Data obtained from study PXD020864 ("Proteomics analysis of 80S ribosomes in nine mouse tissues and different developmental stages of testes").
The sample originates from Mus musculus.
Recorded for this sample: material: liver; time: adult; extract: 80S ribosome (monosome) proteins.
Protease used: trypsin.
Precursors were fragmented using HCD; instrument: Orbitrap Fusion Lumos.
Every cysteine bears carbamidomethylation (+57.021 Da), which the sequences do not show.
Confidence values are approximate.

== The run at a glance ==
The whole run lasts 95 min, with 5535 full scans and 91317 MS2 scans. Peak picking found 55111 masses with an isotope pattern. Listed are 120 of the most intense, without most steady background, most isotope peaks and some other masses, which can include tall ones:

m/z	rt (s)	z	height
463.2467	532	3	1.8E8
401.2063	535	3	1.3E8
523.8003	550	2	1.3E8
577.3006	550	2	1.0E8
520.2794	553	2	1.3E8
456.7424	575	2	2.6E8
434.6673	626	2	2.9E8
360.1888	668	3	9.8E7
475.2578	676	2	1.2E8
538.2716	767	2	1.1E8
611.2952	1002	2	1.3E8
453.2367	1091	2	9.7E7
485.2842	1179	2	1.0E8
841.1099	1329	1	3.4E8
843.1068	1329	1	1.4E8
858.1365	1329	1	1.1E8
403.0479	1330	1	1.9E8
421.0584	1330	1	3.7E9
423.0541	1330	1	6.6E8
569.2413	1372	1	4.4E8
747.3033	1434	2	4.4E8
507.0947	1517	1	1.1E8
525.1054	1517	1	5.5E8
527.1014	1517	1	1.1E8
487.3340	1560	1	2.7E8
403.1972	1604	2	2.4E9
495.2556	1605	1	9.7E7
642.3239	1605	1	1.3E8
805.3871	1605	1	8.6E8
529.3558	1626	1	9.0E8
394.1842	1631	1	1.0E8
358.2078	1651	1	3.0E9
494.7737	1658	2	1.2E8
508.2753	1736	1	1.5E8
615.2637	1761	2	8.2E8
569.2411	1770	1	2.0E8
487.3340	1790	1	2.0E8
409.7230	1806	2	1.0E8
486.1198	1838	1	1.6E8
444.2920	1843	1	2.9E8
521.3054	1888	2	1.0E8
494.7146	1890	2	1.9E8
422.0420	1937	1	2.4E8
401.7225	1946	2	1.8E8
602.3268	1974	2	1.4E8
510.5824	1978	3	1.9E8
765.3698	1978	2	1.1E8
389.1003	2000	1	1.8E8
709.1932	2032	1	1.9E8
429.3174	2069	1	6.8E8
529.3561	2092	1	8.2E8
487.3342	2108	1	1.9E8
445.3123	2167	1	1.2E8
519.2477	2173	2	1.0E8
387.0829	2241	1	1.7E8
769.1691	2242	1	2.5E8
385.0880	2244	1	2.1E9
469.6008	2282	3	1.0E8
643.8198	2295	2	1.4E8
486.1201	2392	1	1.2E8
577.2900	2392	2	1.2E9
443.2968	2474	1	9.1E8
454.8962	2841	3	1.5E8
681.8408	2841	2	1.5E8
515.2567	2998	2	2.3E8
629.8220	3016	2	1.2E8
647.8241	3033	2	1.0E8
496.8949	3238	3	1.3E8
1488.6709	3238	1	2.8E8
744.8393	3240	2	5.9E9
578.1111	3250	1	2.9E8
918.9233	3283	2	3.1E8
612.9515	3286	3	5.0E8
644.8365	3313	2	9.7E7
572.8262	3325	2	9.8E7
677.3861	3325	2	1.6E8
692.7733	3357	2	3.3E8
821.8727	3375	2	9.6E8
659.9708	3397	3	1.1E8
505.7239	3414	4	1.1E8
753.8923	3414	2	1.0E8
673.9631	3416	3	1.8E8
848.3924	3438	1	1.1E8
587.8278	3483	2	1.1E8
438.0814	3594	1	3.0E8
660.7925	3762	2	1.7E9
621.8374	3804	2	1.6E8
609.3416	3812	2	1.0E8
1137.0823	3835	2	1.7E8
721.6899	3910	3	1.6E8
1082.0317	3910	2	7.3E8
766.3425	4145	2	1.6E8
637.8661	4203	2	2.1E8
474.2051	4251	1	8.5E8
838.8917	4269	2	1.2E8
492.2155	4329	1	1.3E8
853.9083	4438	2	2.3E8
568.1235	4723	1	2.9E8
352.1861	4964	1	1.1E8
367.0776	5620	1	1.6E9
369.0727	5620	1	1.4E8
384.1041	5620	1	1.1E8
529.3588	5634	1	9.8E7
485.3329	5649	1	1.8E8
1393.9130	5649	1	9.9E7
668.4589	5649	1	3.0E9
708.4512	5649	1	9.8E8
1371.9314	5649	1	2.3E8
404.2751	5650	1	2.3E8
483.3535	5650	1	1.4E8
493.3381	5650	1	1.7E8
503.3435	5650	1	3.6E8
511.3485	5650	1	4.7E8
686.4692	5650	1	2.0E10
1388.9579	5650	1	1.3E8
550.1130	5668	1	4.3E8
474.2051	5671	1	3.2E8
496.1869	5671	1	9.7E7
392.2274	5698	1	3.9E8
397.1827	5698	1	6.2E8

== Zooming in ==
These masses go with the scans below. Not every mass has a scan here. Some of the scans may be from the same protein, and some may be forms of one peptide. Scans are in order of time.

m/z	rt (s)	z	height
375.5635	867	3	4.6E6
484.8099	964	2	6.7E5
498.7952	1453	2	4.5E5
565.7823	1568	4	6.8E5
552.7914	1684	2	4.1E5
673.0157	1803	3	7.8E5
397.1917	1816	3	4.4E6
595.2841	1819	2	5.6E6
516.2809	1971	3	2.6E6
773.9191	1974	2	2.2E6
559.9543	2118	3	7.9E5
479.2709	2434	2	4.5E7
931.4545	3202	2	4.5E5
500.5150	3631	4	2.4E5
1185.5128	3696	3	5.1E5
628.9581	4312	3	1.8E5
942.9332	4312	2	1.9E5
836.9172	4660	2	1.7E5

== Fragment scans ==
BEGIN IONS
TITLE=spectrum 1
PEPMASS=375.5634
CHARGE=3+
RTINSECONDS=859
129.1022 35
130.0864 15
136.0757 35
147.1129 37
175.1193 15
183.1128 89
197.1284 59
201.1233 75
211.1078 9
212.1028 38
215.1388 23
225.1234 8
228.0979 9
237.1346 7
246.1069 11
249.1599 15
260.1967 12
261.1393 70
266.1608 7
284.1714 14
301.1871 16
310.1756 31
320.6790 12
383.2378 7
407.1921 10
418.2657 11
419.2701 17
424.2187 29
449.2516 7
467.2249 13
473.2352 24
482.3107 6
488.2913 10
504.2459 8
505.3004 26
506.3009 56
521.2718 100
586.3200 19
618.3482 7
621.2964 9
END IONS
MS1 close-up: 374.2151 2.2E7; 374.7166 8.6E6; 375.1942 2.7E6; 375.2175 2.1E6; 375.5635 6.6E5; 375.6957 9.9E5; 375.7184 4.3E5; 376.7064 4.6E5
Fragment annotation: no ion series assigned
Best match: no confident match

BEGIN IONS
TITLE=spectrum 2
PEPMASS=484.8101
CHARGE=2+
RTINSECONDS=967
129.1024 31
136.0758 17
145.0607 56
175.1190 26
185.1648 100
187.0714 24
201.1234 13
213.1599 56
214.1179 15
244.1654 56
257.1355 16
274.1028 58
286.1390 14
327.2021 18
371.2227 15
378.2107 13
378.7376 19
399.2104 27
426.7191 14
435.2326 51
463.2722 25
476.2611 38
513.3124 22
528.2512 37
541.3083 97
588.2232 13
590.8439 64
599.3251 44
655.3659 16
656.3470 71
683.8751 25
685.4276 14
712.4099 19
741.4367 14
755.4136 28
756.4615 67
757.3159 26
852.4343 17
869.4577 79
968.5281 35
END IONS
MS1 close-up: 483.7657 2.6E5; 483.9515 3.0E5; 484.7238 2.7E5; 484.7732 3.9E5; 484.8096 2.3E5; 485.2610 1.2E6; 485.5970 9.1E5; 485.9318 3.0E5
Fragment annotation: 185.1648 (a2), 756.4615 (y7), 244.1654 (y2), 213.1599 (b2), 129.1024 (y1-18), 378.7376 (y7^2+), 685.4276 (y6)
Best match: LVAAKLEPK
Reliability: 0.90
Source protein: Transmembrane 9 superfamily member 2 (Tm9sf2, P58021)
Another precursor seems to contribute: SGEVLVNVKEHSR/3 at m/z 485.26, with 145.0607 (b2), 175.1190 (y1), 274.1028 (b3), 399.2104 (y3), 528.2512 (y4), 656.3470 (y5), 755.4136 (y6), 869.4577 (y7), 968.5281 (y8)

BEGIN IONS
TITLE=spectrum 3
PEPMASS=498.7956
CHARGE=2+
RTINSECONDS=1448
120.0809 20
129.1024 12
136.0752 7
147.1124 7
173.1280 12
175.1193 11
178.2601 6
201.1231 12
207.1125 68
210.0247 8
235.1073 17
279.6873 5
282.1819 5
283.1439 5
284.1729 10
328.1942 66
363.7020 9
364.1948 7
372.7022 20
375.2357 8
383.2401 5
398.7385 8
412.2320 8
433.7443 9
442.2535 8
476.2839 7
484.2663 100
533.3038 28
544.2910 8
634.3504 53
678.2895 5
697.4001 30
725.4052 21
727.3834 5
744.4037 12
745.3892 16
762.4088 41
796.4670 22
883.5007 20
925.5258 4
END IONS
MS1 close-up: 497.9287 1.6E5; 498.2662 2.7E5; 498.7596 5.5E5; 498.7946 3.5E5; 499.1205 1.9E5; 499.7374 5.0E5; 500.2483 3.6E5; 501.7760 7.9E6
Fragment annotation: 697.4001 (y6), 796.4670 (y7), 883.5007 (y8), 201.1231 (b2), 173.1280 (a2), 129.1024 (y1-18), 284.1729 (y2), 433.7443 (y8-17^2+), 442.2535 (y8^2+), 398.7385 (y7^2+), 147.1124 (y1), 282.1819 (b3-18), 383.2401 (y3)
Best match: LSVSQVVHK
Reliability: 0.99
Source protein: Serine (or cysteine) peptidase inhibitor, clade A, member 3K (Serpina3k, A0A0R4J0I1) (or a close relative)

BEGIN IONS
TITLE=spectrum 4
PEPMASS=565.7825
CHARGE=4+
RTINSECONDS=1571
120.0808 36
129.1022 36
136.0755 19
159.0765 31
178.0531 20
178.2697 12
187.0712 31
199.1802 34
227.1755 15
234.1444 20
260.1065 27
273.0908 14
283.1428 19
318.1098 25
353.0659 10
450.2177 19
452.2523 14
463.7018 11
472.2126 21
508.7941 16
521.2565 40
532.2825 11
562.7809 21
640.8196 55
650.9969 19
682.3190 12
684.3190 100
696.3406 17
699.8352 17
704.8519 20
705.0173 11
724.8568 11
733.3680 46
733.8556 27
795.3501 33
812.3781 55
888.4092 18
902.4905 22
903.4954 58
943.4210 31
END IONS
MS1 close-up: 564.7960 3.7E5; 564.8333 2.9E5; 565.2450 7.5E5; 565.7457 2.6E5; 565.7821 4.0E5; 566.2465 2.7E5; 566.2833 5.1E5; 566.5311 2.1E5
Fragment annotation: 640.8196 (y11^2+), 733.3680 (y13^2+), 129.1022 (y1-18), 120.0808 (immonium F), 318.1098 (internal-EGM), 562.7809 (y9^2+), 704.8519 (y12^2+), 136.0755 (immonium Y), 283.1428 (a2), 696.3406 (y12-17^2+), 682.3190 (b5), 705.0173 (y18^3+), 724.8568 (y13-17^2+)
Best match: FYKENLGQGVMVHRHEGMK
Reliability: 0.90
Source protein: Epoxide hydrolase 1 (Ephx1, Q9D379)

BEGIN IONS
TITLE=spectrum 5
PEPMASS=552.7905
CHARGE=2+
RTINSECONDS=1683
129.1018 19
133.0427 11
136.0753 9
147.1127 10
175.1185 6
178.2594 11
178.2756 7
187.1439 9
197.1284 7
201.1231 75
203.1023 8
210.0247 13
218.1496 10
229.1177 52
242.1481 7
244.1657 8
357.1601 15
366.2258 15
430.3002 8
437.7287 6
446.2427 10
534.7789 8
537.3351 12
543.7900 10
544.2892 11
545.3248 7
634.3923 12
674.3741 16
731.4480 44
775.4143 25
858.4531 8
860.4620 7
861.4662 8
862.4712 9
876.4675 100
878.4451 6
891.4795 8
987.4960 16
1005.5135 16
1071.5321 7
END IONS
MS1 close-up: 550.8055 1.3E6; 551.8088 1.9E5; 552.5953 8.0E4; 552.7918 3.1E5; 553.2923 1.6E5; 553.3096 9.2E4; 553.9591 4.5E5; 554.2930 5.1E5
Fragment annotation: 876.4675 (y8), 201.1231 (a2), 229.1177 (b2), 775.4143 (y7), 129.1018 (y1-18), 987.4960 (y9-18), 1005.5135 (y9), 674.3741 (y6), 544.2892 (precursor-17^2+), 147.1127 (y1), 218.1496 (y2), 543.7900 (precursor-18^2+), 203.1023 (internal-TT), 430.3002 (y4), 858.4531 (y8-18), 545.3248 (y5)
Best match: VETTEDLVAK
Reliability: 0.99
Source protein: Electron transfer flavoprotein subunit beta (Etfb, Q9DCW4)

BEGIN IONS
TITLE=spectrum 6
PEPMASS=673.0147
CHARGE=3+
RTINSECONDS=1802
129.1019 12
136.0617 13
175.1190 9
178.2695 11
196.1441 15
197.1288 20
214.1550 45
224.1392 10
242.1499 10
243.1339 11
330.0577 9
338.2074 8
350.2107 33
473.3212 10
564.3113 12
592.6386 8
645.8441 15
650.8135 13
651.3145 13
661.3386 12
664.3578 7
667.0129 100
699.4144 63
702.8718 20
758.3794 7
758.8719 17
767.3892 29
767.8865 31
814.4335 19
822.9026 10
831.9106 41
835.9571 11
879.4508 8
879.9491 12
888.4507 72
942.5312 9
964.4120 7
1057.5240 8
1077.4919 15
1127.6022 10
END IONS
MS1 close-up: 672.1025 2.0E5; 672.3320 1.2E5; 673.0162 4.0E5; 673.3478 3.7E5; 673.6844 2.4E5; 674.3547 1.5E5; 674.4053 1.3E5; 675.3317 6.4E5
Fragment annotation: 667.0129 (precursor-18^3+), 888.4507 (y15^2+), 699.4144 (y6), 214.1550 (a2), 831.9106 (y14^2+), 350.2107 (y6^2+), 767.8865 (y13^2+ isotope), 767.3892 (y13^2+), 702.8718 (y12^2+), 814.4335 (y7), 758.8719 (y13-17^2+), 645.8441 (y11^2+), 651.3145 (b11-17^2+), 650.8135 (b11-18^2+), 564.3113 (y10^2+), 879.9491 (y15-17^2+), 243.1339 (internal-LE), 473.3212 (y4), 224.1392 (b2-18), 822.9026 (y14-18^2+), 242.1499 (b2), 1127.6022 (y10), 175.1190 (y1), 942.5312 (y8), 879.4508 (y15-18^2+), 592.6386 (y15^3+), 338.2074 (b3-17), 758.3794 (y13-18^2+)
Best match: QILEENYGQKDPEKVAR
Reliability: 0.99
Source protein: Farnesyl pyrophosphate synthase (Fdps, Q920E5)

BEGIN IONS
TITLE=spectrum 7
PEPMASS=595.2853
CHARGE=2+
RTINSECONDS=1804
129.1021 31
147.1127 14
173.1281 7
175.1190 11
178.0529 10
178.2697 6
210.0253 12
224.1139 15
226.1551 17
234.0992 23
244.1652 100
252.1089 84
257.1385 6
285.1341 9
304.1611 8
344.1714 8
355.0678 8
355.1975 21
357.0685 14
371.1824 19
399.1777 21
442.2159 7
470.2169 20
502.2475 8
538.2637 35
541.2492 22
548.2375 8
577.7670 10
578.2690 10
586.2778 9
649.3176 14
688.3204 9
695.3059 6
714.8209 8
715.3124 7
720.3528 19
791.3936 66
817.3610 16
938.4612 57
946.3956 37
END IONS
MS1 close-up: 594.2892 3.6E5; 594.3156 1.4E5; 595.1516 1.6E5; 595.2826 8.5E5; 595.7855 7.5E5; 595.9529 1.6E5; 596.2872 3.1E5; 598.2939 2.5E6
Fragment annotation: 244.1652 (y2), 252.1089 (b3), 791.3936 (y7), 938.4612 (y8), 946.3956 (b9), 538.2637 (y9^2+), 129.1021 (y1-18), 234.0992 (b3-18), 541.2492 (b6), 399.1777 (b4), 355.1975 (y3-18), 470.2169 (b5), 720.3528 (y6), 371.1824 (a4), 226.1551 (y2-18), 817.3610 (b8), 224.1139 (a3), 649.3176 (y5), 147.1127 (y1), 688.3204 (b7), 586.2778 (precursor-18^2+), 285.1341 (internal-HF), 502.2475 (y4), 442.2159 (a5), 257.1385 (internal-HF-28)
Best match: GGHFAAFEEPK
Reliability: 0.99
Source protein: Epoxide hydrolase 1 (Ephx1, Q9D379)

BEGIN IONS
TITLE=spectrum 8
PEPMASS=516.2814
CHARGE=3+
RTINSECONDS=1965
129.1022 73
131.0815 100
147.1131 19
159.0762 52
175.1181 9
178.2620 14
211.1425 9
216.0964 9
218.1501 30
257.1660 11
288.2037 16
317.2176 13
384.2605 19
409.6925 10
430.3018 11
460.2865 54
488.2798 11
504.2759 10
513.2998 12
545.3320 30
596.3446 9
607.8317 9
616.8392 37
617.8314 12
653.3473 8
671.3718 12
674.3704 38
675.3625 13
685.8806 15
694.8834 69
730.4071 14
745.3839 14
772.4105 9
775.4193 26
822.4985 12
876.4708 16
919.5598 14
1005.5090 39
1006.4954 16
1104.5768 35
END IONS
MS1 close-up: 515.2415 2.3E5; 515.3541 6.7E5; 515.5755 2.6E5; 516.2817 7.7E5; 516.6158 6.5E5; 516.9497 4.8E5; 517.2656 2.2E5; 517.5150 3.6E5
Compared with scan 5, this peptide measures about 442.26 Da heavier. Shared peaks include that scan's y1, y2, y4, y5, y6, y7, y8 and y9. Moved by the same mass: that scan's b2 to 671.3718 (b7 here).
Fragment annotation: 131.0815 (a2), 129.1022 (y1-18), 694.8834 (y13^2+), 159.0762 (b2), 1005.5090 (y9), 674.3704 (y6), 616.8392 (y11^2+), 1104.5768 (y10), 545.3320 (y5), 218.1501 (y2), 775.4193 (y7), 384.2605 (internal-GVKV), 147.1131 (y1), 876.4708 (y8), 685.8806 (y13-18^2+), 730.4071 (y14^2+), 317.2176 (y3), 671.3718 (b7), 430.3018 (y4), 607.8317 (y11-18^2+), 216.0964 (b3)
Best match: SAGVKVETTEDLVAK
Reliability: 0.99
Source protein: Electron transfer flavoprotein subunit beta (Etfb, Q9DCW4)

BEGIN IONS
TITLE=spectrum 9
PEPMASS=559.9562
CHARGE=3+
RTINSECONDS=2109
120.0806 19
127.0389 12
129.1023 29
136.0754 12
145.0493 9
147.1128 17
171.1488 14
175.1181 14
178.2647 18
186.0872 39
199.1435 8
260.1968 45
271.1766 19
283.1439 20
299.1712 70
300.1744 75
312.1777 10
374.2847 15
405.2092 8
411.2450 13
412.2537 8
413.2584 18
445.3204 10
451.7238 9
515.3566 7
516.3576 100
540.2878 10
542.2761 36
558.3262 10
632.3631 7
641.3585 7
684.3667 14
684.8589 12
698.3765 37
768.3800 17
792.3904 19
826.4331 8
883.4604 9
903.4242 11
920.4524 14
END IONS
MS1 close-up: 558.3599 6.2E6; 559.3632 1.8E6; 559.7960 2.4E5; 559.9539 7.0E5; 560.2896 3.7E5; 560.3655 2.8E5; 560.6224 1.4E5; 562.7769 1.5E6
Fragment annotation: 299.1712 (internal-LGQ), 698.3765 (y6), 542.2761 (y4), 283.1439 (a2), 120.0806 (immonium F), 684.3667 (y12^2+), 175.1181 (y1), 411.2450 (y3), 136.0754 (immonium Y), 312.1777 (y2), 883.4604 (y8), 405.2092 (y7-17^2+), 826.4331 (y7), 641.3585 (y5)
Best match: FYKENLGQGVMVHR
Reliability: 0.99
Source protein: Epoxide hydrolase 1 (Ephx1, Q9D379)

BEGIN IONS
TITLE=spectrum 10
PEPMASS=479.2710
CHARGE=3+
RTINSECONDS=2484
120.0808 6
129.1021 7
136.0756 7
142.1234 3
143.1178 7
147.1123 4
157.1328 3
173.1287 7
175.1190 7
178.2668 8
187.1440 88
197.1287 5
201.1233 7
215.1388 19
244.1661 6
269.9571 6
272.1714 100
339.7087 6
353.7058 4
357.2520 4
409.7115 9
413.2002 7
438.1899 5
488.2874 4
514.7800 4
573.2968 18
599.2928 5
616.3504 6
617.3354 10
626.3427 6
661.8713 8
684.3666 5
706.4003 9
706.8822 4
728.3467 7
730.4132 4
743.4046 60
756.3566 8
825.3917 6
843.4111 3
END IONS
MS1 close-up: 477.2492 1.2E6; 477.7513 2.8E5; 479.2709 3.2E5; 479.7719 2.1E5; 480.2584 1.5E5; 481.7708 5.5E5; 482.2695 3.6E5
Fragment annotation: 617.3354 (y5), 706.4003 (b6), 661.8713 (y11^2+), 175.1190 (y1), 626.3427 (y10^2+), 730.4132 (y6), 353.7058 (b6^2+), 488.2874 (y4), 157.1328 (a2)
Best match: LADRIHLEELAR
Reliability: 0.90
Source protein: Xaa-Pro dipeptidase (Pepd, Q11136)

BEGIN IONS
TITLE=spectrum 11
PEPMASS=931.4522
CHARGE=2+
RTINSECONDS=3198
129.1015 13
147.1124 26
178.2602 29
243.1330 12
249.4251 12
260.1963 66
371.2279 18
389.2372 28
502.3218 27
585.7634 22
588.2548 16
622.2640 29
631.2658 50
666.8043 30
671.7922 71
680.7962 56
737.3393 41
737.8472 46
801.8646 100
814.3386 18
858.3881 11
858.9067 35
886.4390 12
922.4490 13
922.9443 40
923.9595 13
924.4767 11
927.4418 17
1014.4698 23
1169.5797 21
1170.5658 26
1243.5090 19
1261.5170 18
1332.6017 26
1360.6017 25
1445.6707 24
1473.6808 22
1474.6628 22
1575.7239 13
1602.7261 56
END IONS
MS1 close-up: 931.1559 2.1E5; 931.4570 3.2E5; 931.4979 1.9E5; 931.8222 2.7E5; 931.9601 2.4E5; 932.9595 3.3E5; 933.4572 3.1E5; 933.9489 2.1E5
Fragment annotation: 801.8646 (b13^2+), 671.7922 (b11-18^2+), 260.1963 (y2), 1602.7261 (b13), 680.7962 (b11^2+), 631.2658 (b10^2+), 737.8472 (b12^2+ isotope), 737.3393 (b12^2+), 922.9443 (precursor-17^2+), 622.2640 (b10-18^2+), 389.2372 (y3), 502.3218 (y4), 1332.6017 (a11), 147.1124 (y1), 1360.6017 (b11), 1014.4698 (b8), 1473.6808 (b12), 1243.5090 (b10-18), 371.2279 (y3-18), 1261.5170 (b10), 814.3386 (b6), 927.4418 (b7), 129.1015 (y1-18), 922.4490 (precursor-18^2+), 243.1330 (internal-EL)
Best match: HFRDEELSCSVLELK
Reliability: 0.90
Source protein: Serine (or cysteine) peptidase inhibitor, clade A, member 3K (Serpina3k, A0A0R4J0I1) (or a close relative)

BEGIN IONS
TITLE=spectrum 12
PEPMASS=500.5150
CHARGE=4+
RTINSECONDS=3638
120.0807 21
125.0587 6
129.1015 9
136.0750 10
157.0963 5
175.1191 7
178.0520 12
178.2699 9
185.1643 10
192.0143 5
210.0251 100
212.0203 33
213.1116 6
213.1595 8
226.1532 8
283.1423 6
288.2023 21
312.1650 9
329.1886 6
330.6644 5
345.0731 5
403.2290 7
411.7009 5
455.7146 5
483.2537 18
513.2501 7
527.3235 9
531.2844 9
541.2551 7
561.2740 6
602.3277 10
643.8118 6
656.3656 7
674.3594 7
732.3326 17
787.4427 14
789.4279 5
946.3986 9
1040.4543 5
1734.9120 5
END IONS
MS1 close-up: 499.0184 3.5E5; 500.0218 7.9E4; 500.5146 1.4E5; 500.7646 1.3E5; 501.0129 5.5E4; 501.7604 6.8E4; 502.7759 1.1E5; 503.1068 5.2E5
Fragment annotation: 120.0807 (immonium F), 288.2023 (y2), 602.3277 (y5), 531.2844 (y4), 527.3235 (y9^2+), 946.3986 (b9), 656.3656 (y11^2+), 175.1191 (y1), 541.2551 (b6), 403.2290 (y3)
Best match: GGHFAAFEEPKLLAQDIR
Reliability: 0.90
Source protein: Epoxide hydrolase 1 (Ephx1, Q9D379)

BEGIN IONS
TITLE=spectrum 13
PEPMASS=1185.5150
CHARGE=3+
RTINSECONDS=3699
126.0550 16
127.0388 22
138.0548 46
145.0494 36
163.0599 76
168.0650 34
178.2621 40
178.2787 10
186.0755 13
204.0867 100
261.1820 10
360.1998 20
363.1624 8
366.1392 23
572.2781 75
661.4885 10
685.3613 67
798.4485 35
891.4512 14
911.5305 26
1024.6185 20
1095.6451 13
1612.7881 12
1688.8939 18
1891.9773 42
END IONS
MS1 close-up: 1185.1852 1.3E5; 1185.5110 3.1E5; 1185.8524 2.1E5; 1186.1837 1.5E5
Fragment annotation: 204.0867 (oxonium HexNAc), 572.2781 (y5), 685.3613 (y6), 138.0548 (oxonium HexNAc fragment), 1891.9773 (Y1), 798.4485 (y7), 168.0650 (oxonium HexNAc-2H2O), 911.5305 (y8), 366.1392 (oxonium HexHexNAc), 360.1998 (y3), 1024.6185 (y9), 1688.8939 (Y0), 891.4512 (b9), 186.0755 (oxonium HexNAc-H2O), 1095.6451 (y10)
Best match: YTGN(HexNAc2Hex9)ASALLILPDQGR via the M+1 peak
Reliability: 0.90
Source protein: Serine (or cysteine) peptidase inhibitor, clade A, member 3K (Serpina3k, A0A0R4J0I1)

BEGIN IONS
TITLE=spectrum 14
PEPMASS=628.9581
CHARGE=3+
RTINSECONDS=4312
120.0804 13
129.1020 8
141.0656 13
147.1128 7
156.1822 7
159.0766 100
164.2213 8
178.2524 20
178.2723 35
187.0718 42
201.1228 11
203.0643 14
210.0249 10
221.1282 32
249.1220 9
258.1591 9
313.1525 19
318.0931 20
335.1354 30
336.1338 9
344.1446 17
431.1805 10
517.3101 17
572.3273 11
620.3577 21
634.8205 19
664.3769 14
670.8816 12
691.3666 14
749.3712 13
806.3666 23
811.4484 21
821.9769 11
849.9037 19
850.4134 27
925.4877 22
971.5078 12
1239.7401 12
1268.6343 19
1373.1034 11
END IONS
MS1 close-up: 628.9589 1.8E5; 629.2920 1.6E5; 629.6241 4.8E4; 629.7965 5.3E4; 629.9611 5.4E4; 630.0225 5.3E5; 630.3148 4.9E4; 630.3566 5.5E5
Fragment annotation: 159.0766 (a2), 187.0718 (b2), 925.4877 (y7), 811.4484 (y6), 318.0931 (internal-SDD), 849.9037 (y14^2+), 634.8205 (y10^2+), 1268.6343 (y10), 517.3101 (y4), 344.1446 (internal-DDL), 691.3666 (y11^2+), 664.3769 (y5), 120.0804 (immonium F), 431.1805 (internal-SDDL), 129.1020 (y1-18), 147.1128 (y1)
Best match: DASDDLDDLNFFNQKK
Reliability: 0.99
Source protein: Eukaryotic translation initiation factor 2 subunit 2 (Eif2s2, Q99L45)

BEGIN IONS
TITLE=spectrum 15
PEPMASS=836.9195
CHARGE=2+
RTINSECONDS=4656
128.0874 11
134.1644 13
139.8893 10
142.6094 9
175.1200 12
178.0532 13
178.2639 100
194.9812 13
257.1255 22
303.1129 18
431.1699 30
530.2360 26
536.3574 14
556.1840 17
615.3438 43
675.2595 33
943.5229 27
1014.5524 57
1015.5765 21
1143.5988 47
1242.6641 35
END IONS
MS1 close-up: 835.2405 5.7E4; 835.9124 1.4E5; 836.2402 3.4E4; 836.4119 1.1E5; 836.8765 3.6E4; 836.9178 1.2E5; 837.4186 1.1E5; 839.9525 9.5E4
Fragment annotation: 1014.5524 (y9), 1143.5988 (y10), 615.3438 (y5), 1242.6641 (y11), 431.1699 (b3), 943.5229 (y8), 530.2360 (b4), 257.1255 (internal-QQ), 303.1129 (b2), 175.1200 (y1)
Best match: (carb)-MQQVEASLQPETLR
Reliability: 0.85
Source protein: Serine (or cysteine) peptidase inhibitor, clade A, member 3K (Serpina3k, A0A0R4J0I1) (or a close relative)

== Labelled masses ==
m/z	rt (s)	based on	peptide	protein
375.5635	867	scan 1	unassigned	-
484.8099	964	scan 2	LVAAKLEPK	Tm9sf2
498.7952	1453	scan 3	LSVSQVVHK	Serpina3k (or a close relative)
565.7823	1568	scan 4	FYKENLGQGVMVHRHEGMK	Ephx1
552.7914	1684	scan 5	VETTEDLVAK	Etfb
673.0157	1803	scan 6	QILEENYGQKDPEKVAR	Fdps
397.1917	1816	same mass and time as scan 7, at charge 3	GGHFAAFEEPK	Ephx1
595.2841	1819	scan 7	GGHFAAFEEPK	Ephx1
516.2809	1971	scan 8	SAGVKVETTEDLVAK	Etfb
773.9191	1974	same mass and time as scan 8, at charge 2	SAGVKVETTEDLVAK	Etfb
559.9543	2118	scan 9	FYKENLGQGVMVHR	Ephx1
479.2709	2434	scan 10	LADRIHLEELAR	Pepd
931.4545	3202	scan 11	HFRDEELSCSVLELK	Serpina3k (or a close relative)
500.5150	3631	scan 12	GGHFAAFEEPKLLAQDIR	Ephx1
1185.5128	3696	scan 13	YTGN(HexNAc2Hex9)ASALLILPDQGR via the M+1 peak	Serpina3k
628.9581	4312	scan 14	DASDDLDDLNFFNQKK	Eif2s2
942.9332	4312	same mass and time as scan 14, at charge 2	DASDDLDDLNFFNQKK	Eif2s2
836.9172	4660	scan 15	(carb)-MQQVEASLQPETLR	Serpina3k (or a close relative)

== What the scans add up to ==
- Scans 3, 11, 13 and 15: 4 peptides of Serine (or cysteine) peptidase inhibitor, clade A, member 3K (Serpina3k, A0A0R4J0I1). These scans cover residues 252-296 and 352-360 of its 418 residues. 3 of the peptides could also come from a close relative.
- Scans 4, 7, 9 and 12: 4 peptides of Epoxide hydrolase 1 (Ephx1, Q9D379). These scans cover residues 373-391 and 429-446 of its 455 residues.
- Scans 5 and 8: 2 peptides of Electron transfer flavoprotein subunit beta (Etfb, Q9DCW4). These scans cover residues 234-248 of its 255 residues.